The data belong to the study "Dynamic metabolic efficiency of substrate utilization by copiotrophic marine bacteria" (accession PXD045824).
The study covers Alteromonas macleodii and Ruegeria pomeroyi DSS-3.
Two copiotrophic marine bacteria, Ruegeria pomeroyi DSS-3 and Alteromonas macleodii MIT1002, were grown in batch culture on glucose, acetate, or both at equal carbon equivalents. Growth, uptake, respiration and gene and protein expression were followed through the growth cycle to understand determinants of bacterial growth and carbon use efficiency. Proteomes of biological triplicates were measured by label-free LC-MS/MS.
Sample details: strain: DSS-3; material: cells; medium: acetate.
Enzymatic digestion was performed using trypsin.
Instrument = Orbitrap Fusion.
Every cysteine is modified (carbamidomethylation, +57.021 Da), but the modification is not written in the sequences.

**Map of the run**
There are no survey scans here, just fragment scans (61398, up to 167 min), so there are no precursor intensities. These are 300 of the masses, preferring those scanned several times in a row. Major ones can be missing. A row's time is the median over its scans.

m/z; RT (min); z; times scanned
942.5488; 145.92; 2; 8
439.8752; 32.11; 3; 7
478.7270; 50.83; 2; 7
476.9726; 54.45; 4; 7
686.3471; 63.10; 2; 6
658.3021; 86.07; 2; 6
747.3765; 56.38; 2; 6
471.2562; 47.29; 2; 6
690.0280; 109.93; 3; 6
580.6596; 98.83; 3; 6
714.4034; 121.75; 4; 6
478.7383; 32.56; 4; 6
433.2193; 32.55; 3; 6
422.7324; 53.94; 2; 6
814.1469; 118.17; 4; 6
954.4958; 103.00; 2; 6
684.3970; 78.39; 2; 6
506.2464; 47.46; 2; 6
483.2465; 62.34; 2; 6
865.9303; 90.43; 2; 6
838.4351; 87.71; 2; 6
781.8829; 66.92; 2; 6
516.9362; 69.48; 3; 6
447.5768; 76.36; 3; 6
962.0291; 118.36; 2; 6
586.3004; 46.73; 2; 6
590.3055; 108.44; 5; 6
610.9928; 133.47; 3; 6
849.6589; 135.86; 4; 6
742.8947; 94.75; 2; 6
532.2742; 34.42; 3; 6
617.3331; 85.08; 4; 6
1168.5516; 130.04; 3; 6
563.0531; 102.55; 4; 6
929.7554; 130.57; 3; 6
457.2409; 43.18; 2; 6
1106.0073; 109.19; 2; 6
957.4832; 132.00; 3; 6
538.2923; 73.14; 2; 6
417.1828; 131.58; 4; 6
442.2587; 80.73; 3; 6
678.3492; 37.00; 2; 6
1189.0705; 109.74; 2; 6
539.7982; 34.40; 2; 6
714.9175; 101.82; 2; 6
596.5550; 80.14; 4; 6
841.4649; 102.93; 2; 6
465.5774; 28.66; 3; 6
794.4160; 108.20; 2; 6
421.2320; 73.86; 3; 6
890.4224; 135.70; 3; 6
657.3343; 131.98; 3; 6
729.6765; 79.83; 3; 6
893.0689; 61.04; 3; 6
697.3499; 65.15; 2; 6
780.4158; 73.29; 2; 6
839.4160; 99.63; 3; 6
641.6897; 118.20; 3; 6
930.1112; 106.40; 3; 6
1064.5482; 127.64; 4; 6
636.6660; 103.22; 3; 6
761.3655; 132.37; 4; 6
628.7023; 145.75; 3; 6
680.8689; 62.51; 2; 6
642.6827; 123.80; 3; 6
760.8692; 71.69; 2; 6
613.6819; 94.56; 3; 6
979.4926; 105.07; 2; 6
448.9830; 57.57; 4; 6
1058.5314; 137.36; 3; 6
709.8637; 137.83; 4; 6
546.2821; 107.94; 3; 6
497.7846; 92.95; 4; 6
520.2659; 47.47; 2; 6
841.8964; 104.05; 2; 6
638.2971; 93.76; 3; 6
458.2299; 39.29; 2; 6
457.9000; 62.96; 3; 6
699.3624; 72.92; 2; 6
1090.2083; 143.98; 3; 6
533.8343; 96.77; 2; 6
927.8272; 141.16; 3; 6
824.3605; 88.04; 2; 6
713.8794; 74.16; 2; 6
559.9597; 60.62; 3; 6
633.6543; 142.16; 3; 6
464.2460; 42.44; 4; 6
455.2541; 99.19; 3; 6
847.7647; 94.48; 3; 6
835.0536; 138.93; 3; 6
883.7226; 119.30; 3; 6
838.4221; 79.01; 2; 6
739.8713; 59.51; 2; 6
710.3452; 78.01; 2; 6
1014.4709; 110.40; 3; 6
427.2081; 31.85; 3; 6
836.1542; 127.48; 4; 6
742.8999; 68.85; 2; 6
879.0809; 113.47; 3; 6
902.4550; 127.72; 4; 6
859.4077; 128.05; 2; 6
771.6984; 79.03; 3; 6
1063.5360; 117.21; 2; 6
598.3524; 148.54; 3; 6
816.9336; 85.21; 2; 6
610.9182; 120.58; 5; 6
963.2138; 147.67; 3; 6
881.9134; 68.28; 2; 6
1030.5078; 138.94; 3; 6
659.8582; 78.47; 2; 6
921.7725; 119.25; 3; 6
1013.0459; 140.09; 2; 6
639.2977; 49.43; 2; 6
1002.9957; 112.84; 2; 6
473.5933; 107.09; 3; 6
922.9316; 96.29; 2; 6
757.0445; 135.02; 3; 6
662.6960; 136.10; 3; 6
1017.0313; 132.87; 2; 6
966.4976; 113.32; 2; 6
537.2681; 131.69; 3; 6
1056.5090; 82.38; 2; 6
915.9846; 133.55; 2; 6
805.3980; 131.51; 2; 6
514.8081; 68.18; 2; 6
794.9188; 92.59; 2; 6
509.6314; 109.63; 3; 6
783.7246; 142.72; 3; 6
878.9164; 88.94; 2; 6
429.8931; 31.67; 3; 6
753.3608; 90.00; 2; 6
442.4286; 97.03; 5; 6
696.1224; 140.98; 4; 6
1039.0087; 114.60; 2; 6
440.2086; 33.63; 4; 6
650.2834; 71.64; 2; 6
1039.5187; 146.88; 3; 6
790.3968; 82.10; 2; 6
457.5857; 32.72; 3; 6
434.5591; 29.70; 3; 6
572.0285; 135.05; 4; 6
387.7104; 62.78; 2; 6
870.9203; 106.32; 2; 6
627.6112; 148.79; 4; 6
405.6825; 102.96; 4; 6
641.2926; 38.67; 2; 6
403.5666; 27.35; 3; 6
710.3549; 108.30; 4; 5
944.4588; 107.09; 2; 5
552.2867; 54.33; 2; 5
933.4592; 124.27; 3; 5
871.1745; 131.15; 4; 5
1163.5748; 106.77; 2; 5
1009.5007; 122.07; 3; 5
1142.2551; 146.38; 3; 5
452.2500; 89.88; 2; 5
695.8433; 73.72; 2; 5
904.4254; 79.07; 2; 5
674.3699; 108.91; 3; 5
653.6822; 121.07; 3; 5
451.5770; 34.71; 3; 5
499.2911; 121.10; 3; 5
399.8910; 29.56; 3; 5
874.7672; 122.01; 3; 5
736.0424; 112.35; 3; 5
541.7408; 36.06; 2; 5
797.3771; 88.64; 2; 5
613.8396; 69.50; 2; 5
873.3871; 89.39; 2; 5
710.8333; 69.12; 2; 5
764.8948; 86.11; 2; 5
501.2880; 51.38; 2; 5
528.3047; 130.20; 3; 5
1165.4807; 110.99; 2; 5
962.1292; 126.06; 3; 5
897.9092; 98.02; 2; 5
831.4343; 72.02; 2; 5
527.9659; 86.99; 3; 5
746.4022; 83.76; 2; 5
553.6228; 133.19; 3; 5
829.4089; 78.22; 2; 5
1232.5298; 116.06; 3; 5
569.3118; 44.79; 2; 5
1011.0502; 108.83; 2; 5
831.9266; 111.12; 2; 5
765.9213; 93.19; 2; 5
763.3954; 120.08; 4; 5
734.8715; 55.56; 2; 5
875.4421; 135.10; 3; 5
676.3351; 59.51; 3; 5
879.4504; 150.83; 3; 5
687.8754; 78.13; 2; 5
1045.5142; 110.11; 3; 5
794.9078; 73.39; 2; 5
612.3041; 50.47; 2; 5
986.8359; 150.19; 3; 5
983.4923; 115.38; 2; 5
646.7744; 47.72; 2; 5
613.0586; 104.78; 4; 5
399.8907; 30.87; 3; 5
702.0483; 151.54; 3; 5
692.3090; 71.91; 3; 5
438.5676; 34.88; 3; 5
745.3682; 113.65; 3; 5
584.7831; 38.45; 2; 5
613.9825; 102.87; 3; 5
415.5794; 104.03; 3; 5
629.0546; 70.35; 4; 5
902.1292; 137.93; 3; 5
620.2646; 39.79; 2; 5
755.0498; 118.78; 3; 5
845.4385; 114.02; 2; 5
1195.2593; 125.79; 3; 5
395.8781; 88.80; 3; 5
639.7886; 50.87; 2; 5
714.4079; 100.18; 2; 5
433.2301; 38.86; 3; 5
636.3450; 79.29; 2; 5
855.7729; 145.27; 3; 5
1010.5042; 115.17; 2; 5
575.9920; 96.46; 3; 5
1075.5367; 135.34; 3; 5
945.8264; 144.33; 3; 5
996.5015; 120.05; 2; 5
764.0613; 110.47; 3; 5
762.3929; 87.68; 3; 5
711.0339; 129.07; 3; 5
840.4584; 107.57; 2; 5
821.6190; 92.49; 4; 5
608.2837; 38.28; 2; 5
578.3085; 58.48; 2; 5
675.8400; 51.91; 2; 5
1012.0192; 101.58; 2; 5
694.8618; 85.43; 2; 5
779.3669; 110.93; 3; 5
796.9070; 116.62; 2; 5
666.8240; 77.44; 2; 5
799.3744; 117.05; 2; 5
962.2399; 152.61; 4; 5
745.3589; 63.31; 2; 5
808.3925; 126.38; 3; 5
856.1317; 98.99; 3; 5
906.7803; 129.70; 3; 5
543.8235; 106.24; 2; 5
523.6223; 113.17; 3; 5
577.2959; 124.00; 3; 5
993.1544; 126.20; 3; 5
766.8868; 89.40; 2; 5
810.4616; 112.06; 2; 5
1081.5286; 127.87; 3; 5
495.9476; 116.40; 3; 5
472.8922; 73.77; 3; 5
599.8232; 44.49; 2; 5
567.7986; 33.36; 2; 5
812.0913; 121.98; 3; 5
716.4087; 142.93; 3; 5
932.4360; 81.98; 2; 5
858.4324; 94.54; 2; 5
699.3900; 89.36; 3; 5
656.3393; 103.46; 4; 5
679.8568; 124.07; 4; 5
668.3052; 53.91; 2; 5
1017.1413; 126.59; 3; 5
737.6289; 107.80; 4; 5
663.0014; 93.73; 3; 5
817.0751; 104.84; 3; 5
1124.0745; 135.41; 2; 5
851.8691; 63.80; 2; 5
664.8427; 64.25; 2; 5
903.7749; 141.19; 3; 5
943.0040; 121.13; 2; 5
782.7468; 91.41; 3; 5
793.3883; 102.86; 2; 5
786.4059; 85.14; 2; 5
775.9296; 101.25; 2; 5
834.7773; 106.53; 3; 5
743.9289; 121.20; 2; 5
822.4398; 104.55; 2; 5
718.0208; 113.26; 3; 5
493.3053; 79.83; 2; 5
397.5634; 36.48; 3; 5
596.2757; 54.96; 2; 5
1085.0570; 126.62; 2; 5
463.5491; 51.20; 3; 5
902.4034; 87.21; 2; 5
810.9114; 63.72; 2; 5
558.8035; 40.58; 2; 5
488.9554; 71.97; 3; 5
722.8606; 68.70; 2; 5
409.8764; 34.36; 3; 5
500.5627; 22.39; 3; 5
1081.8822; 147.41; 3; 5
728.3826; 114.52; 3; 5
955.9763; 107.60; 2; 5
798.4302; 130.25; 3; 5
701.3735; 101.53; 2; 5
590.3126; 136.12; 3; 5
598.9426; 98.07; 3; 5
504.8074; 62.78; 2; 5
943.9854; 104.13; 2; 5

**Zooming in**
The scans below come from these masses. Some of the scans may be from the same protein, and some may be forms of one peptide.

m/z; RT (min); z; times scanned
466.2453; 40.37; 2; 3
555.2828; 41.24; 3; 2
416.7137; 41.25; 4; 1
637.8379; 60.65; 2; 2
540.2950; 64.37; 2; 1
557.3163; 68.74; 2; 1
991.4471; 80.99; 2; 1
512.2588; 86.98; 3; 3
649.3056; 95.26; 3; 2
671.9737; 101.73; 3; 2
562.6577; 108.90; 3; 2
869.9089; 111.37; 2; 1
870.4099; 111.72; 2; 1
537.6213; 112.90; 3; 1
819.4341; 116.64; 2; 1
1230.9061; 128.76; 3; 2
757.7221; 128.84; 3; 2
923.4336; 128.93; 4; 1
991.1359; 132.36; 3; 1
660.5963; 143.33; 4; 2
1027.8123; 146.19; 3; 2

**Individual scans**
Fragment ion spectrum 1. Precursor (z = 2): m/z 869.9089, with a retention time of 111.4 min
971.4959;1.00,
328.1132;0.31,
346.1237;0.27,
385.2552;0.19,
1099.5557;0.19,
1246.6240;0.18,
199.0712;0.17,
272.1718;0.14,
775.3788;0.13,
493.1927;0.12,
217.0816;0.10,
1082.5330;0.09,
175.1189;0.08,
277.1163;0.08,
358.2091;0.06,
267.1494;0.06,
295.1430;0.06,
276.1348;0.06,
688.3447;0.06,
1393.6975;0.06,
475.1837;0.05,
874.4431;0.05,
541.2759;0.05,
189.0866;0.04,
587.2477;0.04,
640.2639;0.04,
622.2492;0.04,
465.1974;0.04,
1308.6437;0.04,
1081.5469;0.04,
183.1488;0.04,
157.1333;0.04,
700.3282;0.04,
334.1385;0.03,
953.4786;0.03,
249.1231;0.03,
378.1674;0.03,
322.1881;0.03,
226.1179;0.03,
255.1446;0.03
Fragment annotation: 175.1189 y1, 272.1718 y2, 385.2552 y3, 688.3447 y6, 775.3788 y7, 874.4431 y8, 971.4959 y9, 1099.5557 y10, 1246.6240 y11, 1393.6975 y12, 217.0816 b2, 346.1237 b3, 493.1927 b4, 640.2639 b5, 255.1446 y2-NH3, 953.4786 y9-H2O, 1081.5469 y10-H2O, 1082.5330 y10-NH3, 541.2759 y10-H2O 2+, 199.0712 b2-H2O, 328.1132 b3-H2O, 475.1837 b4-H2O, 622.2492 b5-H2O, 189.0866 a2, 465.1974 a4, 226.1179 internal QP, 249.1231 internal EF-CO, 267.1494 internal FF-CO, 276.1348 internal FQ, 277.1163 internal EF, 295.1430 internal FF, 378.1674 internal TEF, 587.2477 internal PVSGMD
Proposed sequence: DTEFFQPVSGMDLPR
Chance of being right: 99%
Protein: Agmatinase (speB-4, Q5LKZ4)

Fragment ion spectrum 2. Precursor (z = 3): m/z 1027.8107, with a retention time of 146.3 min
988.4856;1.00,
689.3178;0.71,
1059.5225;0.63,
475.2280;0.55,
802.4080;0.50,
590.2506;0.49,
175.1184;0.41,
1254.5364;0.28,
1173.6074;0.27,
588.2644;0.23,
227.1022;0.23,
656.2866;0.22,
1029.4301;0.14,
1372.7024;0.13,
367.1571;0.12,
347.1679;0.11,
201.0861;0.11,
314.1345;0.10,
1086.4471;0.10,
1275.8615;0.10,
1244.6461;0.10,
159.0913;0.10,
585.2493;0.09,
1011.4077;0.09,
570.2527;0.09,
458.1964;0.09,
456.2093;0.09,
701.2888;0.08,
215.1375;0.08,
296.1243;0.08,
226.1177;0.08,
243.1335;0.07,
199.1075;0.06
Fragment annotation: 175.1184 y1, 347.1679 y3, 475.2280 y4, 590.2506 y5, 689.3178 y6, 802.4080 y7, 988.4856 y8, 1059.5225 y9, 1372.7024 y12, 243.1335 b2, 1029.4301 b8, 1086.4471 b9, 1254.5364 b11, 458.1964 y4-NH3, 588.2644 b5-H2O, 1011.4077 b8-H2O, 215.1375 a2, 199.1075 internal PE-CO, 201.0861 internal AE, 226.1177 internal GPA, 227.1022 internal PE, 296.1243 internal PES-H2O, 314.1345 internal PES, 456.2093 internal PESAA, 585.2493 internal PESAAE, 159.0913 imm. W
Proposed sequence: ELFDTMEYGPAPESAAEALAWLVDQGDR
Chance of being right: 90%
Protein: Aldehyde dehydrogenase family protein (SPO3368, Q5LN44)

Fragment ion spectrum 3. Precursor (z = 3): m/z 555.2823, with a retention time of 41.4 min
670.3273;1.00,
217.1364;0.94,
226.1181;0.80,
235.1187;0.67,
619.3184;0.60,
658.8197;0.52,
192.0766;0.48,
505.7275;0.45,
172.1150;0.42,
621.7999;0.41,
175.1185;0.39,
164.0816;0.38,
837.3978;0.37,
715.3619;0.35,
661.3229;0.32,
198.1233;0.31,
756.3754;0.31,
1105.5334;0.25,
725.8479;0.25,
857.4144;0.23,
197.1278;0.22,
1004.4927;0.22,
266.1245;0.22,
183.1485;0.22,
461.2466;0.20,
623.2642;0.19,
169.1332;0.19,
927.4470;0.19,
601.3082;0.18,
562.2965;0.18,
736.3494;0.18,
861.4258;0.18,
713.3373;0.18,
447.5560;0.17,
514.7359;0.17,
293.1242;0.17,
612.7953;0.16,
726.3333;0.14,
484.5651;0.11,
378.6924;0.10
Fragment annotation: 175.1185 y1, 461.2466 y4, 562.2965 y5, 619.3184 y6, 756.3754 y7, 378.6924 y7 2+, 857.4144 y8, 1004.4927 y9, 1105.5334 y10, 621.7999 y11 2+, 670.3273 y12 2+, 197.1278 b2, 601.3082 y6-H2O, 612.7953 y11-H2O 2+, 661.3229 y12-H2O 2+, 725.8479 y13-NH3 2+, 736.3494 b14-H2O 2+, 169.1332 a2, 198.1233 internal PQ-CO, 226.1181 internal PQ, 235.1187 internal PH
Proposed sequence: VPQPHTFTHGTSAQR
Chance of being right: 99%
Protein: Zinc metallopeptidase, putative (SPO3546, Q5LML7)

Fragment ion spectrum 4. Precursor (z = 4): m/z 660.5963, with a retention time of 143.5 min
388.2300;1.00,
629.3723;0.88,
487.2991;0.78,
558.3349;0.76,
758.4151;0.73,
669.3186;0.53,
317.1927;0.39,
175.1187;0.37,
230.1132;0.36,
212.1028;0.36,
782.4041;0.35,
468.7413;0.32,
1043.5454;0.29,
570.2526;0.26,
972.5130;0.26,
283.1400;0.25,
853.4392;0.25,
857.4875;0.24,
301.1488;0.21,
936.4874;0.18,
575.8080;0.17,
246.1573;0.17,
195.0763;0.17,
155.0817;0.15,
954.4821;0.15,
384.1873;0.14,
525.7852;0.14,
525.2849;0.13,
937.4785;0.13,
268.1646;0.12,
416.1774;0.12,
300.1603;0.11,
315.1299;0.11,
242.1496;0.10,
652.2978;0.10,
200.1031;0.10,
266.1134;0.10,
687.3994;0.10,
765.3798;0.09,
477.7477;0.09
Fragment annotation: 175.1187 y1, 246.1573 y2, 317.1927 y3, 388.2300 y4, 487.2991 y5, 558.3349 y6, 629.3723 y7, 758.4151 y8, 857.4875 y9, 972.5130 y10, 1043.5454 y11, 212.1028 b2, 283.1400 b3, 384.1873 b4, 570.2526 b6, 669.3186 b7, 782.4041 b8, 853.4392 b9, 954.4821 b10, 195.0763 b2-NH3, 266.1134 b3-NH3, 652.2978 b7-NH3, 765.3798 b8-NH3, 200.1031 internal QA, 230.1132 internal TQ, 242.1496 internal AAV, 301.1488 internal TQA, 315.1299 internal QAD, 416.1774 internal TQAD
Proposed sequence: NPATGEVLATLTQATQADVEAAVAAAR
Chance of being right: 99%
Protein: Aldehyde dehydrogenase family protein (SPO3368, Q5LN44)

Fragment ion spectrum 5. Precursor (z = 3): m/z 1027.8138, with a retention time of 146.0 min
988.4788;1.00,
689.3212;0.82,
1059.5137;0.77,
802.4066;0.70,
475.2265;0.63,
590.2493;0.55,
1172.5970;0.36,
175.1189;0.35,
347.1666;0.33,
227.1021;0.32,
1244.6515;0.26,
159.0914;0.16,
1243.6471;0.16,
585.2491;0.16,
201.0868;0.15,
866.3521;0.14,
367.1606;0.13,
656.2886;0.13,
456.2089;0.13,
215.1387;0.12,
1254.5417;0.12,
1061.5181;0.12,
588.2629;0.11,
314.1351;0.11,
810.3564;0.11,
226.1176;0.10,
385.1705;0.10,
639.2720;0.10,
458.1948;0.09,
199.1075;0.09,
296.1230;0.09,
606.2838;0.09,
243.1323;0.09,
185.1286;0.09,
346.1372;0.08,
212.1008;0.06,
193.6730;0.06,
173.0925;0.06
Same precursor as scan 2 and at about the same time. The peaks in common include scan 2's y1, y3, y4, y5, y6, y7, y8 and y9.
Fragment annotation: 175.1189 y1, 347.1666 y3, 475.2265 y4, 590.2493 y5, 689.3212 y6, 802.4066 y7, 988.4788 y8, 1059.5137 y9, 1172.5970 y10, 1243.6471 y11, 243.1323 b2, 606.2838 b5, 866.3521 b7, 1254.5417 b11, 458.1948 y4-NH3, 588.2629 b5-H2O, 215.1387 a2, 173.0925 internal AE-CO, 185.1286 internal AL, 199.1075 internal PE-CO, 201.0868 internal AE, 226.1176 internal GPA, 227.1021 internal PE, 296.1230 internal PES-H2O, 314.1351 internal PES, 385.1705 internal APES, 456.2089 internal PESAA, 585.2491 internal PESAAE, 159.0914 imm. W
Proposed sequence: ELFDTMEYGPAPESAAEALAWLVDQGDR
Chance of being right: 99%
Protein: Aldehyde dehydrogenase family protein (SPO3368, Q5LN44)

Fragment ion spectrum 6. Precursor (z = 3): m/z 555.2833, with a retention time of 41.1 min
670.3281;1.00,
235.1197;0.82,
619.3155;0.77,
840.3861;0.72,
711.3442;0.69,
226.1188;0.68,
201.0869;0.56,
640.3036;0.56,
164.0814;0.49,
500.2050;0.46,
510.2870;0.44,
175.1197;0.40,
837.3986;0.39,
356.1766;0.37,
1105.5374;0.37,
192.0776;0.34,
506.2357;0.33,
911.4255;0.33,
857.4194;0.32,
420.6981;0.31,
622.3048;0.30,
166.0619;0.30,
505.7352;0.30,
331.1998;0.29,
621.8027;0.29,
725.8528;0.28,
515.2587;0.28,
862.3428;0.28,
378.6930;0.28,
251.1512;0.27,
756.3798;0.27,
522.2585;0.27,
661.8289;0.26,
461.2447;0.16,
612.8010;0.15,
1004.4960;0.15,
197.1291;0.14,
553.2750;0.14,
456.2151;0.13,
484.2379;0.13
The same precursor as scan 3 and at about the same time. Shared peaks include scan 3's y6, y7, y7 2+, y8, y9, y10, y11 2+ and y12 2+.
Fragment annotation: 175.1197 y1, 461.2447 y4, 619.3155 y6, 756.3798 y7, 378.6930 y7 2+, 857.4194 y8, 1004.4960 y9, 1105.5374 y10, 553.2750 y10 2+, 621.8027 y11 2+, 670.3281 y12 2+, 522.2585 y14 3+, 197.1291 b2, 840.3861 y8-NH3, 420.6981 y8-NH3 2+, 612.8010 y11-H2O 2+, 725.8528 y13-NH3 2+, 622.3048 y11 2+ M+1
Proposed sequence: VPQPHTFTHGTSAQR
Chance of being right: 99%
Protein: Zinc metallopeptidase, putative (SPO3546, Q5LML7)

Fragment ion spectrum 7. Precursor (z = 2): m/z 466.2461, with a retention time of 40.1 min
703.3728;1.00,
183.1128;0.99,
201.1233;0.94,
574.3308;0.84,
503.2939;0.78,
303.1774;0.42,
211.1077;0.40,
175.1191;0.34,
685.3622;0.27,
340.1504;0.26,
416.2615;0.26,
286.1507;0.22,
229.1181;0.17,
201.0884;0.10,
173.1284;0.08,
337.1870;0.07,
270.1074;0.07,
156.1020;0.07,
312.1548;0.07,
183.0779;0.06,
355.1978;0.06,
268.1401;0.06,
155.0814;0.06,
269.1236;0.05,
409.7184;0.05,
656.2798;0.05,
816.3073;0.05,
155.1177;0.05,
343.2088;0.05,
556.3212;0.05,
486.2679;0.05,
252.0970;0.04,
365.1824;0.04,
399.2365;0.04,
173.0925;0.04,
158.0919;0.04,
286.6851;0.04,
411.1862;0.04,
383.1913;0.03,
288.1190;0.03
Fragment annotation: 175.1191 y1, 303.1774 y2, 416.2615 y3, 503.2939 y4, 574.3308 y5, 703.3728 y6, 229.1181 b2, 158.0919 y1-NH3, 286.1507 y2-NH3, 399.2365 y3-NH3, 486.2679 y4-NH3, 556.3212 y5-H2O, 685.3622 y6-H2O, 211.1077 b2-H2O, 340.1504 b3-H2O, 411.1862 b4-H2O, 201.1233 a2, 173.0925 internal EA-CO, 183.0779 internal EA-H2O, 201.0884 internal EA, 270.1074 internal EAS-H2O, 288.1190 internal EAS
Proposed sequence: EVEASIQR
Chance of being right: 99%
Protein: Aldehyde dehydrogenase family protein (SPO3368, Q5LN44)

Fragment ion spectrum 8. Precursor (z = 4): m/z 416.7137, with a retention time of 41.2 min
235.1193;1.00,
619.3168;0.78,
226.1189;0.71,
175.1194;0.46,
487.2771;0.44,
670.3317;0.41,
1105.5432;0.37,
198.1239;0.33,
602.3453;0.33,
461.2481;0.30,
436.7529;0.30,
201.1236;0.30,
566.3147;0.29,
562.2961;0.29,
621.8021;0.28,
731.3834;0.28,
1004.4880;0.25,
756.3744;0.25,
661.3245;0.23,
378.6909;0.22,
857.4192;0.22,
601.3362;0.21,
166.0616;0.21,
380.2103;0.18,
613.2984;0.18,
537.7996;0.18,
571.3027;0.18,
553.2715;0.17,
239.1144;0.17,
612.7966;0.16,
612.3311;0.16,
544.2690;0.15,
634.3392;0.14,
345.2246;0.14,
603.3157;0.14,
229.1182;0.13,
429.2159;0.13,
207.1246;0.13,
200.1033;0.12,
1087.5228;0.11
The same neutral mass as scan 3, in a different charge state and at about the same time. Shared peaks include scan 3's y6, y7, y7 2+, y8, y9, y10, y11 2+ and y12 2+.
Fragment annotation: 175.1194 y1, 461.2481 y4, 562.2961 y5, 619.3168 y6, 756.3744 y7, 378.6909 y7 2+, 857.4192 y8, 429.2159 y8 2+, 1004.4880 y9, 1105.5432 y10, 553.2715 y10 2+, 621.8021 y11 2+, 670.3317 y12 2+, 1087.5228 y10-H2O, 544.2690 y10-H2O 2+, 612.7966 y11-H2O 2+, 613.2984 y11-NH3 2+, 661.3245 y12-H2O 2+, 198.1239 internal PQ-CO, 200.1033 internal AQ, 207.1246 internal PH-CO, 226.1189 internal PQ, 235.1193 internal PH, 239.1144 internal HT
Proposed sequence: VPQPHTFTHGTSAQR
Chance of being right: 99%
Protein: Zinc metallopeptidase, putative (SPO3546, Q5LML7)

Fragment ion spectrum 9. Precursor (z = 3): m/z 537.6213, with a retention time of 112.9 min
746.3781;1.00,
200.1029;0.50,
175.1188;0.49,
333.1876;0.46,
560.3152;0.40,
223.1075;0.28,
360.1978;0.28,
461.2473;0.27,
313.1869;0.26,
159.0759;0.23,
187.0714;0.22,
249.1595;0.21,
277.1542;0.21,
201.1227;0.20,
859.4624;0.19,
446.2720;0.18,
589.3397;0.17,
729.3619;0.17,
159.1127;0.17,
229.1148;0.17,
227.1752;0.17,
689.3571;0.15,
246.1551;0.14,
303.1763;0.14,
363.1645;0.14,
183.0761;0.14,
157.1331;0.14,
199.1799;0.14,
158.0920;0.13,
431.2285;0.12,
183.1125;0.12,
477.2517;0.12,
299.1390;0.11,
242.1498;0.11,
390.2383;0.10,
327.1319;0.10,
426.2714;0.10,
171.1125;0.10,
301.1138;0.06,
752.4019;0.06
Fragment annotation: 175.1188 y1, 246.1551 y2, 333.1876 y3, 446.2720 y4, 560.3152 y5, 689.3571 y6, 746.3781 y7, 859.4624 y8, 200.1029 b2, 313.1869 b3, 426.2714 b4, 589.3397 b5, 752.4019 b6, 158.0920 y1-NH3, 183.0761 b2-NH3, 159.0759 internal SA, 171.1125 internal IG, 183.1125 internal LS-H2O, 187.0714 internal GE, 199.1799 internal IL-CO, 201.1227 internal LS, 227.1752 internal IL, 242.1498 internal QI, 249.1595 internal LY-CO, 277.1542 internal LY, 299.1390 internal YY-CO, 301.1138 internal GEN, 327.1319 internal YY, 390.2383 internal ILY
Proposed sequence: AQILYYIGENLSAR
Chance of being right: 99%
Protein: Aldehyde dehydrogenase family protein (SPO3368, Q5LN44)

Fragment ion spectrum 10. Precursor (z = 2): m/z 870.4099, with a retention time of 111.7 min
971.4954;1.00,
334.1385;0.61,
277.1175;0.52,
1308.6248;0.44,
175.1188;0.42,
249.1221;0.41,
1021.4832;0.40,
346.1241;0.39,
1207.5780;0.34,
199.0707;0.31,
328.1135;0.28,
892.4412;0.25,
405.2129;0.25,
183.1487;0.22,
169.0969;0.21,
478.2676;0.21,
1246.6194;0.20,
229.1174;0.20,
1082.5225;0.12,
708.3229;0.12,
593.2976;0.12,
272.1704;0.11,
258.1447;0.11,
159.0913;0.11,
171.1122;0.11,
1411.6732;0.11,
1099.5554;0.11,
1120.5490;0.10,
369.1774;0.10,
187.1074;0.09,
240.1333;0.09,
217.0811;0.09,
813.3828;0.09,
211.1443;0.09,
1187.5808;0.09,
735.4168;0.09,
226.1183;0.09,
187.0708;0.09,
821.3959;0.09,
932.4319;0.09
Fragment annotation: 175.1188 y1, 272.1704 y2, 971.4954 y9, 1099.5554 y10, 1246.6194 y11, 217.0811 b2, 346.1241 b3, 1082.5225 y10-NH3, 199.0707 b2-H2O, 328.1135 b3-H2O
Proposed sequence: DTEFFQPVSGMDLPR via the M+1 peak
Chance of being right: 99%
Protein: Agmatinase (speB-4, Q5LKZ4)

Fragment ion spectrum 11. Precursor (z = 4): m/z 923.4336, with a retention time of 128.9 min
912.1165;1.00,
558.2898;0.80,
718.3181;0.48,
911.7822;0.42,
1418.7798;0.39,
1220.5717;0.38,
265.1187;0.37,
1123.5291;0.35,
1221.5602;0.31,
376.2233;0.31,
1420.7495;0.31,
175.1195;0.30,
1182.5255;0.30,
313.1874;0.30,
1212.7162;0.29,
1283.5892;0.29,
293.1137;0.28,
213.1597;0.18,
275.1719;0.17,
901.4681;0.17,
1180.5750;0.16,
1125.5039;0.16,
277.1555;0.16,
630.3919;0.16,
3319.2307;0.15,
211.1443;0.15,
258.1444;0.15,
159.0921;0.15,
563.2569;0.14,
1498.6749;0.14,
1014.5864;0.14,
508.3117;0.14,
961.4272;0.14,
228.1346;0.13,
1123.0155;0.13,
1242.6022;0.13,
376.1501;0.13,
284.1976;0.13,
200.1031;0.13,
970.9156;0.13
Fragment annotation: 275.1719 y2, 558.2898 y5, 718.3181 y6, 1125.5039 y9, 563.2569 y9 2+, 1182.5255 y10, 1498.6749 y14, 970.9156 y19 2+, 293.1137 b2, 901.4681 b8, 258.1444 y2-NH3, 376.1501 b3-H2O, 265.1187 a2, 508.3117 internal PPTLV
Proposed sequence: EYTPPTLVLFSQVTSSPCGGASGATGPFYCPADQK
Chance of being right: 90%
Protein: Zinc metallopeptidase, putative (SPO3546, Q5LML7)

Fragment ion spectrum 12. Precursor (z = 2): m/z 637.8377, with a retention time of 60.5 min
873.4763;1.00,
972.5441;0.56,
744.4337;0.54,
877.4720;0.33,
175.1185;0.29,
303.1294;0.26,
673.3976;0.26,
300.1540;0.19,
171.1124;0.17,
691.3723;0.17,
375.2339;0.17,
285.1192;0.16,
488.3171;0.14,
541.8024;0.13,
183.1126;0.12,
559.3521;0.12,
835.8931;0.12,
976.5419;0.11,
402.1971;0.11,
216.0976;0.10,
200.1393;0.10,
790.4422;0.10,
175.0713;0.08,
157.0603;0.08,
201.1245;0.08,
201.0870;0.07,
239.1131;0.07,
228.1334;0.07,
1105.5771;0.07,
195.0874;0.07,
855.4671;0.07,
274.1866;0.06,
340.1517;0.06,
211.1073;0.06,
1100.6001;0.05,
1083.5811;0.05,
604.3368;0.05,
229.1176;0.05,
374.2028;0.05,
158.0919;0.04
Fragment annotation: 175.1185 y1, 274.1866 y2, 375.2339 y3, 488.3171 y4, 559.3521 y5, 673.3976 y6, 744.4337 y7, 873.4763 y8, 972.5441 y9, 1100.6001 y10, 175.0713 b2, 303.1294 b3, 402.1971 b4, 158.0919 y1-NH3, 855.4671 y8-H2O, 1083.5811 y10-NH3, 541.8024 y10-H2O 2+, 157.0603 b2-H2O, 285.1192 b3-H2O, 374.2028 a4, 183.1126 internal TV-H2O, 200.1393 internal QV-CO, 201.0870 internal EA, 201.1245 internal TV, 211.1073 internal VE-H2O, 216.0976 internal SQ, 228.1334 internal QV, 229.1176 internal VE
Proposed sequence: SSQVEANALTVR
Chance of being right: 99%
Protein: Zinc metallopeptidase, putative (SPO3546, Q5LML7)
Another precursor seems to contribute: VAEVSVSTQVTR, charge 2, m/z 638.35; its peaks: 171.1124 b2, 300.1540 b3, 604.3368 y5, 691.3723 y6, 790.4422 y7, 877.4720 y8, 976.5419 y9, 1105.5771 y10

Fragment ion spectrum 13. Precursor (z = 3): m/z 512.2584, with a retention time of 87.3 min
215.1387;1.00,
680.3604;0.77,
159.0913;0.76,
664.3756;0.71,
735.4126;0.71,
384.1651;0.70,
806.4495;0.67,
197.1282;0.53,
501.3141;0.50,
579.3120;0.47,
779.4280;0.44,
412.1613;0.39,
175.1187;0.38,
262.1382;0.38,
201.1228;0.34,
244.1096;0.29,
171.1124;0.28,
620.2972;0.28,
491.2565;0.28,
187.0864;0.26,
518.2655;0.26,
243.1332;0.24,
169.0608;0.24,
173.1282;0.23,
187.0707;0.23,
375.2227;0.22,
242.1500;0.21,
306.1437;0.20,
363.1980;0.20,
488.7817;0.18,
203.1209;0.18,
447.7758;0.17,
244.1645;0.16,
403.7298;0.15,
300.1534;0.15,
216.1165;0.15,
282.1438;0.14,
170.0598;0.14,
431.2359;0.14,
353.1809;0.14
Fragment annotation: 244.1645 y2, 501.3141 y4, 664.3756 y5, 735.4126 y6, 806.4495 y7, 403.7298 y7 2+, 488.7817 y9 2+, 187.0707 b2, 169.0608 b2-H2O, 412.1613 b4-H2O, 242.1500 internal GLA, 282.1438 internal EGL-H2O, 300.1534 internal EGL, 306.1437 internal AAY, 159.0913 imm. W
Proposed sequence: EGGWEGLAAYTRPK
Chance of being right: 99%
Protein: Aldehyde dehydrogenase family protein (SPO3368, Q5LN44)

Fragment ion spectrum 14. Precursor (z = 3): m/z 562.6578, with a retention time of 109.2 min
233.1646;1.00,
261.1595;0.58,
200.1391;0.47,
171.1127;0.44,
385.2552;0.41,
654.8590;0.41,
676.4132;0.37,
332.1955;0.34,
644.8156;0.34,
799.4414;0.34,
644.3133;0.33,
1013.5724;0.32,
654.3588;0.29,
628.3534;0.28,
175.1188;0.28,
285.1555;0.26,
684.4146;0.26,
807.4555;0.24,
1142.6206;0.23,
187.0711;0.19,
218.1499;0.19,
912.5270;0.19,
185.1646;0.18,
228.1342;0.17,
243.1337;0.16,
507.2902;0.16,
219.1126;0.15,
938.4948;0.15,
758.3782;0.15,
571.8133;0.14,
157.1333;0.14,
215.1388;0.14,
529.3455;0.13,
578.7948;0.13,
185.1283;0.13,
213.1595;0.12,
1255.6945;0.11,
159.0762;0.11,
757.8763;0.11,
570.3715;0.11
Fragment annotation: 175.1188 y1, 385.2552 y3, 570.3715 y5, 684.4146 y6, 799.4414 y7, 912.5270 y8, 1013.5724 y9, 507.2902 y9 2+, 1142.6206 y10, 571.8133 y10 2+, 1255.6945 y11, 628.3534 y11 2+, 261.1595 b2, 332.1955 b3, 233.1646 a2, 171.1127 internal AV, 185.1646 internal VL-CO, 213.1595 internal VL, 215.1388 internal TL, 219.1126 internal FA, 243.1337 internal LE
Proposed sequence: LFAVLETLDNGKPIR
Chance of being right: 99%
Protein: Aldehyde dehydrogenase family protein (SPO3368, Q5LN44)

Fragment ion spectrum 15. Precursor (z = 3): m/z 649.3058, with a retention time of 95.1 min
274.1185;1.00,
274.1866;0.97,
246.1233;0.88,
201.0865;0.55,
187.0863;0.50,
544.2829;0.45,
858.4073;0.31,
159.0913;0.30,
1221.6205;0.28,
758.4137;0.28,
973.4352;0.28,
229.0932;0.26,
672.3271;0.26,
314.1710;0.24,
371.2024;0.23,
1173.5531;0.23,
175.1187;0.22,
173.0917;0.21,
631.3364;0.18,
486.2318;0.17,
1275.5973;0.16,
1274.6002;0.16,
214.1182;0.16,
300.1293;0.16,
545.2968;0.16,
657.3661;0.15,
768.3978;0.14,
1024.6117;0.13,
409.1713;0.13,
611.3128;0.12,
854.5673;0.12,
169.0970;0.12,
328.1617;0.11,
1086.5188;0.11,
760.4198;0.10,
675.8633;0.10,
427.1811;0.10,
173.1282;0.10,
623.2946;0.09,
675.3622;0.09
Fragment annotation: 371.2024 y3, 486.2318 y4, 672.3271 y6, 858.4073 y7, 973.4352 y8, 1086.5188 y9, 1173.5531 y10, 274.1185 b2, 246.1233 a2, 300.1293 internal NNA, 328.1617 internal VNN, 159.0913 imm. W
Proposed sequence: SWVNNATSLDWSVDHSK
Chance of being right: 99%
Protein: Aldehyde dehydrogenase family protein (SPO3368, Q5LN44)
Another precursor seems to contribute: AELLGIKPENIHIEDVR, charge 3, m/z 649.36; its peaks: 175.1187 y1, 201.0865 b2, 274.1866 y2, 314.1710 b3, 631.3364 y5, 768.3978 y6, 1221.6205 y10

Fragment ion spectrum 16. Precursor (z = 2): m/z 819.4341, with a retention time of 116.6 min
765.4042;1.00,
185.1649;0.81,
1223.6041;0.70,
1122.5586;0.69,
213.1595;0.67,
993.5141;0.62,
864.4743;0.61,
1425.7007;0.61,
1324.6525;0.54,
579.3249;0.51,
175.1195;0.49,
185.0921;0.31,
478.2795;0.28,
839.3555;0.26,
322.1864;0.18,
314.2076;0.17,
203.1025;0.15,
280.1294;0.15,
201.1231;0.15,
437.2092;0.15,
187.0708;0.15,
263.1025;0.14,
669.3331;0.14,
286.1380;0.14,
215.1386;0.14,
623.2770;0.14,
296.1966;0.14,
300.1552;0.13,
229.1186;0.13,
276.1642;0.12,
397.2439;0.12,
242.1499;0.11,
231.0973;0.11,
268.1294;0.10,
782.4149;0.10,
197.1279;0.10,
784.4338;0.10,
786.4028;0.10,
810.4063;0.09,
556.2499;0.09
Fragment annotation: 175.1195 y1, 322.1864 y2, 478.2795 y4, 579.3249 y5, 765.4042 y6, 864.4743 y7, 993.5141 y8, 1122.5586 y9, 1223.6041 y10, 1324.6525 y11, 1425.7007 y12, 213.1595 b2, 314.2076 b3, 296.1966 b3-H2O, 397.2439 b4-H2O, 185.1649 a2, 185.0921 internal TT-H2O, 197.1279 internal LT-H2O, 201.1231 internal EV-CO, 203.1025 internal TT, 215.1386 internal LT, 229.1186 internal EV, 231.0973 internal TE
Proposed sequence: VLTTTEEVWTGVFR
Chance of being right: 90%
Protein: Zinc metallopeptidase, putative (SPO3546, Q5LML7)
Another precursor seems to contribute: FGHVDILVNNAGVTHLPTAMEDVSEADFDR, charge 4, m/z 818.14; its peaks: 556.2499 b5, 623.2770 y5, 669.3331 b6, 782.4149 b7, 839.3555 y7

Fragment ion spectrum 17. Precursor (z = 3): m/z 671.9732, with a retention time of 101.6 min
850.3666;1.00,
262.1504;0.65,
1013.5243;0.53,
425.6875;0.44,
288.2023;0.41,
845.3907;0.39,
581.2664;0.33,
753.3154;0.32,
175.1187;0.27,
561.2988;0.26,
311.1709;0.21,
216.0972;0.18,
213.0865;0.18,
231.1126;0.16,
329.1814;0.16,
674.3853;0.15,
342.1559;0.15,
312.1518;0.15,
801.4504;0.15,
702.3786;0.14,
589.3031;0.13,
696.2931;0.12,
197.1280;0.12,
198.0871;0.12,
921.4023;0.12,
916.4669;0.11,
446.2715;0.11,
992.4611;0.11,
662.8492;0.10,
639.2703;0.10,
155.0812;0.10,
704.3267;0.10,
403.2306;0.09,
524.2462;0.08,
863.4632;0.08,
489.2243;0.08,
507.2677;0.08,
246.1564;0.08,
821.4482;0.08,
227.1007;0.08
Fragment annotation: 175.1187 y1, 262.1504 y2, 524.2462 y4, 581.2664 y5, 696.2931 y6, 753.3154 y7, 850.3666 y8, 425.6875 y8 2+, 921.4023 y9, 342.1559 b3, 489.2243 b4, 845.3907 b8, 992.4611 b9, 155.0812 internal PG
Proposed sequence: FGHFIDGAFTAPGDGFDSR
Chance of being right: 99%
Protein: Aldehyde dehydrogenase family protein (SPO3368, Q5LN44)

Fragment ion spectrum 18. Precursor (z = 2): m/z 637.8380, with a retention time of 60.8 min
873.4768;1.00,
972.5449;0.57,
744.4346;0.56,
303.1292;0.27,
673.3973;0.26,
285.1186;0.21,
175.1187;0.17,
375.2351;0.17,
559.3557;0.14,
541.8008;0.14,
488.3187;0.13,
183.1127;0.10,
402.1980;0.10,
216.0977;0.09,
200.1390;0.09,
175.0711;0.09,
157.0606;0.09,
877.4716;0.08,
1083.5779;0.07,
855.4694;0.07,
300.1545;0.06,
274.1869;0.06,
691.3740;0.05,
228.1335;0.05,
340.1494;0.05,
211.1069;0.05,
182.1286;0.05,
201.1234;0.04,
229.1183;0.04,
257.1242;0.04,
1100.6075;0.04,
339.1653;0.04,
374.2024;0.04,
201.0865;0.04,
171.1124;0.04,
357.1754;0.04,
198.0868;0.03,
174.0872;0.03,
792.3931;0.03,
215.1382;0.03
Same precursor as scan 12 and at about the same time. The peaks in common include that scan's y3, y4, y5, y6, y7, y8, y9 and y10.
Fragment annotation: 175.1187 y1, 274.1869 y2, 375.2351 y3, 488.3187 y4, 559.3557 y5, 673.3973 y6, 744.4346 y7, 873.4768 y8, 972.5449 y9, 1100.6075 y10, 175.0711 b2, 303.1292 b3, 402.1980 b4, 855.4694 y8-H2O, 1083.5779 y10-NH3, 541.8008 y10-H2O 2+, 157.0606 b2-H2O, 285.1186 b3-H2O, 374.2024 a4, 183.1127 internal TV-H2O, 198.0868 internal SQ-H2O, 200.1390 internal QV-CO, 201.0865 internal EA, 201.1234 internal TV, 211.1069 internal VE-H2O, 215.1382 internal LT, 216.0977 internal SQ, 228.1335 internal QV, 229.1183 internal VE, 257.1242 internal ANA, 300.1545 internal VEA, 339.1653 internal QVE-H2O, 357.1754 internal QVE
Proposed sequence: SSQVEANALTVR
Chance of being right: 99%
Protein: Zinc metallopeptidase, putative (SPO3546, Q5LML7)

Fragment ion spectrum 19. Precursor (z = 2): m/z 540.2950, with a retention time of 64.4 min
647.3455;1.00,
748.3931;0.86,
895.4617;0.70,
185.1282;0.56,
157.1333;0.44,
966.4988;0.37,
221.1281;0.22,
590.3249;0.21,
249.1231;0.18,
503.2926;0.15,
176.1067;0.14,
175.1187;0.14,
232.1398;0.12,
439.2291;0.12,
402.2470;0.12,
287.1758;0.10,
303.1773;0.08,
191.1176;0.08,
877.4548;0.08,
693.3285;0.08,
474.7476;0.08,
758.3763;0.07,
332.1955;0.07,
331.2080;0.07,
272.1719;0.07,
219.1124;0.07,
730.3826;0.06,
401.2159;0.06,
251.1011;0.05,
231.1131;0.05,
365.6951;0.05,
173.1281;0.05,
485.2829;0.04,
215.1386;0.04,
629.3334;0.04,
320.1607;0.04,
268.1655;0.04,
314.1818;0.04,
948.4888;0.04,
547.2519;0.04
Fragment annotation: 175.1187 y1, 232.1398 y2, 331.2080 y3, 402.2470 y4, 503.2926 y5, 590.3249 y6, 647.3455 y7, 748.3931 y8, 895.4617 y9, 966.4988 y10, 185.1282 b2, 332.1955 b3, 485.2829 y5-H2O, 629.3334 y7-H2O, 730.3826 y8-H2O, 365.6951 y8-H2O 2+, 877.4548 y9-H2O, 439.2291 y9-H2O 2+, 948.4888 y10-H2O, 474.7476 y10-H2O 2+, 314.1818 b3-H2O, 157.1333 a2, 191.1176 internal AF-CO, 219.1124 internal AF, 221.1281 internal FT-CO, 231.1131 internal FT-H2O, 249.1231 internal FT, 320.1607 internal AFT
Proposed sequence: IAFTGSTAVGR
Chance of being right: 99%
Protein: Aldehyde dehydrogenase family protein (SPO3368, Q5LN44)

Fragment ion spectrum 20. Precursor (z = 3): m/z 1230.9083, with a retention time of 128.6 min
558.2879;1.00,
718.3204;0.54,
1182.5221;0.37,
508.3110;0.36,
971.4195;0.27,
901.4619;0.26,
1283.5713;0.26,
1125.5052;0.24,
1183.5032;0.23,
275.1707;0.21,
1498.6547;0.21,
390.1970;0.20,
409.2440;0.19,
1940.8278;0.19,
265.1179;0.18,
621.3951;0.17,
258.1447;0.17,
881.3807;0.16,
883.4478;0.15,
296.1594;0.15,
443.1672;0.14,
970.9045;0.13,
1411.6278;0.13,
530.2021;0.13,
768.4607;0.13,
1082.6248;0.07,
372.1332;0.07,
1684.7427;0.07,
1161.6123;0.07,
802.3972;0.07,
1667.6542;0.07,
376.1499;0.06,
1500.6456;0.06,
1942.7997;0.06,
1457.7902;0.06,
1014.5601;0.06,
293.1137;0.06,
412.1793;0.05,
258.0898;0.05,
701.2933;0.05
Same neutral mass as scan 11, at another charge and at about the same time. Recurring here: scan 11's b8, y2, y5, y6, y9, y10, y14 and y19 2+.
Fragment annotation: 275.1707 y2, 390.1970 y3, 558.2879 y5, 718.3204 y6, 881.3807 y7, 1125.5052 y9, 1182.5221 y10, 1283.5713 y11, 1411.6278 y13, 1498.6547 y14, 1940.8278 y19, 970.9045 y19 2+, 293.1137 b2, 802.3972 b7, 901.4619 b8, 1014.5601 b9, 1161.6123 b10, 258.1447 y2-NH3, 701.2933 y6-NH3, 376.1499 b3-H2O, 883.4478 b8-H2O, 265.1179 a2, 258.0898 internal PC, 296.1594 internal TPP, 372.1332 internal PCGG, 409.2440 internal PPTL, 412.1793 internal PADQ, 443.1672 internal PCGGA, 508.3110 internal PPTLV, 530.2021 internal PCGGAS, 621.3951 internal PPTLVL
Proposed sequence: EYTPPTLVLFSQVTSSPCGGASGATGPFYCPADQK
Chance of being right: 90%
Protein: Zinc metallopeptidase, putative (SPO3546, Q5LML7)

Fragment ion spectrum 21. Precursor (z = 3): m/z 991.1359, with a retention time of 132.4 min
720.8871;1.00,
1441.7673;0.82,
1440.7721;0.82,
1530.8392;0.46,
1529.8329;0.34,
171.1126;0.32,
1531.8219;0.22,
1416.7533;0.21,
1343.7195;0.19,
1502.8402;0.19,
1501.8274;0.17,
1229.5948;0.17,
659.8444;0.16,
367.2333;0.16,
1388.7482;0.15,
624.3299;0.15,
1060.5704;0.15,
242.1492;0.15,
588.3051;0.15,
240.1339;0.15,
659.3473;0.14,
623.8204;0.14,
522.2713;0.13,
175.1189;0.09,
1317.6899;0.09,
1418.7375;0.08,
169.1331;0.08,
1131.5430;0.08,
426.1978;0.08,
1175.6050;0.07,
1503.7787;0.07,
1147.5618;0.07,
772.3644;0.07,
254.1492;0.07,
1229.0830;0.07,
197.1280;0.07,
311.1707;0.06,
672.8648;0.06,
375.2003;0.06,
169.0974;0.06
Fragment annotation: 375.2003 y4, 522.2713 y5, 772.3644 y7, 1147.5618 y10, 1229.0830 y22 2+, 171.1126 b2, 242.1492 b3, 311.1707 b4-H2O, 426.1978 b5-H2O, 1229.5948 y22 2+ M+1
Proposed sequence: GLASDAPVGLIQFDSHTDLFDSYFGGNK
Chance of being right: 90%
Protein: Agmatinase (speB-4, Q5LKZ4)
Another precursor seems to contribute: AAPAPEPERVEVAVIPPSVTDTLAELAAR, charge 3, m/z 990.54; its peaks: 175.1189 y1, 240.1339 b3, 1060.5704 y10, 1317.6899 b13, 1343.7195 y13, 1416.7533 b14, 1440.7721 y14, 1529.8329 b15

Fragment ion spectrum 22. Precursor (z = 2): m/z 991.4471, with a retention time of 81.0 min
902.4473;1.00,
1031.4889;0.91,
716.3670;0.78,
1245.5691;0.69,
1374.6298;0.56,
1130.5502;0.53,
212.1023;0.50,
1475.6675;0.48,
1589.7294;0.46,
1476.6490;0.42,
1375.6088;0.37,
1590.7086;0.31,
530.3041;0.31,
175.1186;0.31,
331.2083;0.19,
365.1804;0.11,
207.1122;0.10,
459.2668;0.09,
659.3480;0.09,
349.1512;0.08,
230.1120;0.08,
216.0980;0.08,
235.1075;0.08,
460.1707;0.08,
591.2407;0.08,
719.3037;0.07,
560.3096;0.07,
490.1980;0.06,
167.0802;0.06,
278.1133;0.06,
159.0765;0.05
Fragment annotation: 175.1186 y1, 331.2083 y3, 459.2668 y4, 530.3041 y5, 659.3480 y6, 716.3670 y7, 902.4473 y8, 1031.4889 y9, 1130.5502 y10, 1245.5691 y11, 1374.6298 y12, 1475.6675 y13, 1589.7294 y14, 159.0765 b2, 230.1120 b3, 212.1023 b3-H2O, 490.1980 b5-NH3, 591.2407 b6-NH3, 719.3037 b7-H2O, 207.1122 internal AY-CO, 216.0980 internal NT, 235.1075 internal AY, 278.1133 internal YN, 349.1512 internal AYN
Proposed sequence: GTAYNTEDVEWGEAQGVR
Chance of being right: 99%
Protein: Agmatinase (speB-4, Q5LKZ4)

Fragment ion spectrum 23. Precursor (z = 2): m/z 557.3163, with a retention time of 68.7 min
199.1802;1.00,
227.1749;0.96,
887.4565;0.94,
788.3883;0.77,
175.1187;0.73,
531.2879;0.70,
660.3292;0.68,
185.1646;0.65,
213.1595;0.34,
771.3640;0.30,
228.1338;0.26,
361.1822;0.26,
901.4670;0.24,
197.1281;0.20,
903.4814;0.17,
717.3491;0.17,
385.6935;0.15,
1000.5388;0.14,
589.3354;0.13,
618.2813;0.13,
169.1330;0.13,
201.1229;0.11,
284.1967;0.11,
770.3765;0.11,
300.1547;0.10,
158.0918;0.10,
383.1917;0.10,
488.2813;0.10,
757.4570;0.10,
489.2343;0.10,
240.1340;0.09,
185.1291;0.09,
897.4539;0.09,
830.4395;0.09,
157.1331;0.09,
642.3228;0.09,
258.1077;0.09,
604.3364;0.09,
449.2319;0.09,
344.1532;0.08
Fragment annotation: 175.1187 y1, 361.1822 y3, 531.2879 y5, 660.3292 y6, 788.3883 y7, 887.4565 y8, 1000.5388 y9, 227.1749 b2, 158.0918 y1-NH3, 344.1532 y3-NH3, 642.3228 y6-H2O, 770.3765 y7-H2O, 771.3640 y7-NH3, 385.6935 y7-H2O 2+, 199.1802 a2, 157.1331 internal IA-CO, 185.1291 internal IA, 185.1646 internal LV-CO, 213.1595 internal LV, 228.1338 internal VQ, 258.1077 internal QE, 300.1547 internal EGI
Proposed sequence: LLVQEGIADR
Chance of being right: 99%
Protein: Aldehyde dehydrogenase family protein (SPO3368, Q5LN44)

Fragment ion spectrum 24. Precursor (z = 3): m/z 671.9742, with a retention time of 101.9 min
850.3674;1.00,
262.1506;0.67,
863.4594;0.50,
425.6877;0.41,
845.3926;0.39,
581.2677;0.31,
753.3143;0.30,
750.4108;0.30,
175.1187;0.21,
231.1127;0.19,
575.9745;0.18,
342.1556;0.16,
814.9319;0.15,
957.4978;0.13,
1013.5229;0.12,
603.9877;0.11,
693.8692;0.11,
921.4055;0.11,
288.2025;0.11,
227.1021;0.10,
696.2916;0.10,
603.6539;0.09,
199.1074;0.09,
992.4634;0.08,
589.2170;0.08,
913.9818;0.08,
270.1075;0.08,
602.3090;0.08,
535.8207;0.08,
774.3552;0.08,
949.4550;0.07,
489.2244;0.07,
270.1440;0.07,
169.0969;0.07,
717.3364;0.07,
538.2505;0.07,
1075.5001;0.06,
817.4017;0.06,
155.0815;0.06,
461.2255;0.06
Same precursor as scan 17 and at about the same time. Recurring here: that scan's y1, y2, y5, y6, y7, y8, y8 2+ and y9.
Fragment annotation: 175.1187 y1, 262.1506 y2, 581.2677 y5, 696.2916 y6, 753.3143 y7, 850.3674 y8, 425.6877 y8 2+, 921.4055 y9, 342.1556 b3, 489.2244 b4, 602.3090 b5, 717.3364 b6, 774.3552 b7, 845.3926 b8, 992.4634 b9, 1075.5001 b10-H2O, 538.2505 b10-H2O 2+, 461.2255 a4, 817.4017 a8, 155.0815 internal PG, 169.0969 internal AP, 270.1075 internal PGD, 270.1440 internal TAP
Proposed sequence: FGHFIDGAFTAPGDGFDSR
Chance of being right: 99%
Protein: Aldehyde dehydrogenase family protein (SPO3368, Q5LN44)

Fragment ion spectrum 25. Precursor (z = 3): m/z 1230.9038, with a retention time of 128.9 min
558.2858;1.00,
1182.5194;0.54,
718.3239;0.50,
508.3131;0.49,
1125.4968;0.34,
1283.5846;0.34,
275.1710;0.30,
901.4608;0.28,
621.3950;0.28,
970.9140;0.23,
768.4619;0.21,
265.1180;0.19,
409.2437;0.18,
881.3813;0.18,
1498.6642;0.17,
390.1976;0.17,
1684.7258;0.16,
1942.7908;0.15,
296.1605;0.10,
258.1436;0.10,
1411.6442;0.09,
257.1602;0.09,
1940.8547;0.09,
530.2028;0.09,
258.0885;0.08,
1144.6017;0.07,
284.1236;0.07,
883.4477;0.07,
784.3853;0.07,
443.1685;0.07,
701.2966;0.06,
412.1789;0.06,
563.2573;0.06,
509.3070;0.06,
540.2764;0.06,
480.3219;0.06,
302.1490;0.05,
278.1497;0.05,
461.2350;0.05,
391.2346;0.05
The same precursor as scan 20 and at about the same time. The peaks in common include that scan's y7, y9, y10, y11, y13, y14, y19 and y19 2+.
Fragment annotation: 275.1710 y2, 390.1976 y3, 461.2350 y4, 558.2858 y5, 718.3239 y6, 881.3813 y7, 1125.4968 y9, 563.2573 y9 2+, 1182.5194 y10, 1283.5846 y11, 1411.6442 y13, 1498.6642 y14, 1940.8547 y19, 970.9140 y19 2+, 901.4608 b8, 257.1602 y2-H2O, 258.1436 y2-NH3, 540.2764 y5-H2O, 701.2966 y6-NH3, 784.3853 b7-H2O, 883.4477 b8-H2O, 265.1180 a2, 258.0885 internal PC, 278.1497 internal TPP-H2O, 284.1236 internal PAD, 296.1605 internal TPP, 302.1490 internal GPF, 409.2437 internal PPTL, 412.1789 internal PADQ, 443.1685 internal PCGGA, 508.3131 internal PPTLV, 530.2028 internal PCGGAS, 621.3950 internal PPTLVL
Proposed sequence: EYTPPTLVLFSQVTSSPCGGASGATGPFYCPADQK
Chance of being right: 90%
Protein: Zinc metallopeptidase, putative (SPO3546, Q5LML7)

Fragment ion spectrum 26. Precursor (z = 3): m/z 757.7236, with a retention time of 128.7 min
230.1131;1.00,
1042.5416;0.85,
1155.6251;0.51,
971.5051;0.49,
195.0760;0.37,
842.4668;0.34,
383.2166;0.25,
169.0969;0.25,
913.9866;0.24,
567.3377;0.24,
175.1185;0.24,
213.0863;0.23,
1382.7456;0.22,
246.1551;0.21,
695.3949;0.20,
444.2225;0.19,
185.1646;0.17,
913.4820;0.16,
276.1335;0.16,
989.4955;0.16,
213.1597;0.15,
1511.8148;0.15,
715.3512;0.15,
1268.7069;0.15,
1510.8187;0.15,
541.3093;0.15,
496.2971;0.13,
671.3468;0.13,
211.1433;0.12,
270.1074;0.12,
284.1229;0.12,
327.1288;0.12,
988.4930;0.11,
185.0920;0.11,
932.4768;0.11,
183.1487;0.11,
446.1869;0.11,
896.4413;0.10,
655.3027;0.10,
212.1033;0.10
Fragment annotation: 175.1185 y1, 246.1551 y2, 383.2166 y3, 496.2971 y4, 567.3377 y5, 695.3949 y6, 842.4668 y7, 971.5051 y8, 1042.5416 y9, 1155.6251 y10, 1268.7069 y11, 1382.7456 y12, 1510.8187 y13, 913.4820 y16 2+, 230.1131 b2, 446.1869 b4, 212.1033 b2-H2O, 213.0863 b2-NH3, 169.0969 internal PA, 276.1335 internal FQ, 284.1229 internal DPA, 444.2225 internal PAFQ, 671.3468 internal PAFQNL, 913.9866 y16 2+ M+1, 1511.8148 y13 M+1
Proposed sequence: TQTDPAFQNLLAEFQALHAR
Chance of being right: 99%
Protein: Dimethylsulfoniopropionate lyase DddQ (dddQ, Q5LT18)

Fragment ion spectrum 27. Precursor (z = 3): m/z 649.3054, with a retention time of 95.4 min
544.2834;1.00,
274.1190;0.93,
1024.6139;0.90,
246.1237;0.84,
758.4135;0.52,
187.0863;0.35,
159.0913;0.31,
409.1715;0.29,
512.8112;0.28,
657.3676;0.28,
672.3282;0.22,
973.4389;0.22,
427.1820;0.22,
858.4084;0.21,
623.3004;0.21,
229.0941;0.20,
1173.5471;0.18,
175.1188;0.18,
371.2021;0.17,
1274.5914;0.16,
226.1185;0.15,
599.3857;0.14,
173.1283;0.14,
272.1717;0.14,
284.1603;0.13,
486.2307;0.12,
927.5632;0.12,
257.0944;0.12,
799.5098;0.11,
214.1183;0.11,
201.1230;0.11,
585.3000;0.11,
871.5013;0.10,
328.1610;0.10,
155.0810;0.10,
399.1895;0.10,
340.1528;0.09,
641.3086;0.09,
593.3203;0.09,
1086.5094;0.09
The same precursor as scan 15 and at about the same time. The peaks in common include that scan's b2, y3, y4, y6, y7, y8, y9 and y10.
Fragment annotation: 371.2021 y3, 486.2307 y4, 585.3000 y5, 672.3282 y6, 858.4084 y7, 973.4389 y8, 1086.5094 y9, 1173.5471 y10, 274.1190 b2, 1274.5914 b11, 328.1610 y6-NH3 2+, 246.1237 a2, 159.0913 imm. W
Proposed sequence: SWVNNATSLDWSVDHSK
Chance of being right: 99%
Protein: Aldehyde dehydrogenase family protein (SPO3368, Q5LN44)

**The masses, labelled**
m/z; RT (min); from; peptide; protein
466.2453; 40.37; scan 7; EVEASIQR; Aldehyde dehydrogenase family protein (Q5LN44)
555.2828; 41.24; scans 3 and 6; VPQPHTFTHGTSAQR; Zinc metallopeptidase, putative (Q5LML7)
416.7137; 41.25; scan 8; VPQPHTFTHGTSAQR; Zinc metallopeptidase, putative (Q5LML7)
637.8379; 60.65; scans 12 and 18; SSQVEANALTVR; Zinc metallopeptidase, putative (Q5LML7)
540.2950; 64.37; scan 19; IAFTGSTAVGR; Aldehyde dehydrogenase family protein (Q5LN44)
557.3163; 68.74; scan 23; LLVQEGIADR; Aldehyde dehydrogenase family protein (Q5LN44)
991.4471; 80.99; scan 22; GTAYNTEDVEWGEAQGVR; speB-4
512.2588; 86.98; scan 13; EGGWEGLAAYTRPK; Aldehyde dehydrogenase family protein (Q5LN44)
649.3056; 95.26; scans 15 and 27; SWVNNATSLDWSVDHSK; Aldehyde dehydrogenase family protein (Q5LN44)
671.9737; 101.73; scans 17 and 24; FGHFIDGAFTAPGDGFDSR; Aldehyde dehydrogenase family protein (Q5LN44)
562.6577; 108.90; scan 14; LFAVLETLDNGKPIR; Aldehyde dehydrogenase family protein (Q5LN44)
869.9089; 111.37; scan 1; DTEFFQPVSGMDLPR; speB-4
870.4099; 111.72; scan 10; DTEFFQPVSGMDLPR via the M+1 peak; speB-4
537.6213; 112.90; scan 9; AQILYYIGENLSAR; Aldehyde dehydrogenase family protein (Q5LN44)
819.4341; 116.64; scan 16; VLTTTEEVWTGVFR; Zinc metallopeptidase, putative (Q5LML7)
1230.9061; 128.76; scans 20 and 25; EYTPPTLVLFSQVTSSPCGGASGATGPFYCPADQK; Zinc metallopeptidase, putative (Q5LML7)
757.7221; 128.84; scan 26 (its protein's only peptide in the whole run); TQTDPAFQNLLAEFQALHAR; dddQ (rests on one peptide)
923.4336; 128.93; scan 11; EYTPPTLVLFSQVTSSPCGGASGATGPFYCPADQK; Zinc metallopeptidase, putative (Q5LML7)
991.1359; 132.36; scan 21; GLASDAPVGLIQFDSHTDLFDSYFGGNK; speB-4
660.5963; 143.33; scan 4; NPATGEVLATLTQATQADVEAAVAAAR; Aldehyde dehydrogenase family protein (Q5LN44)
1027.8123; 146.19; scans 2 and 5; ELFDTMEYGPAPESAAEALAWLVDQGDR; Aldehyde dehydrogenase family protein (Q5LN44)

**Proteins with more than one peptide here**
- Scans 1, 10, 21 and 22: 3 peptides of Agmatinase (speB-4, Q5LKZ4). These scans cover residues 5-19, 142-169 and 197-214 of its 328 residues.
- Scans 2, 4, 5, 7, 9, 13, 14, 15, 17, 19, 23, 24 and 27: 10 peptides of Aldehyde dehydrogenase family protein (SPO3368, Q5LN44). These scans cover residues 5-78, 109-123, 237-247, 303-312, 469-482, 567-580, 600-607 and 743-759 of its 777 residues.
- Scans 3, 6, 8, 11, 12, 16, 18, 20 and 25: 4 peptides of Zinc metallopeptidase, putative (SPO3546, Q5LML7). These scans cover residues 82-95, 101-135, 187-198 and 245-259 of its 283 residues.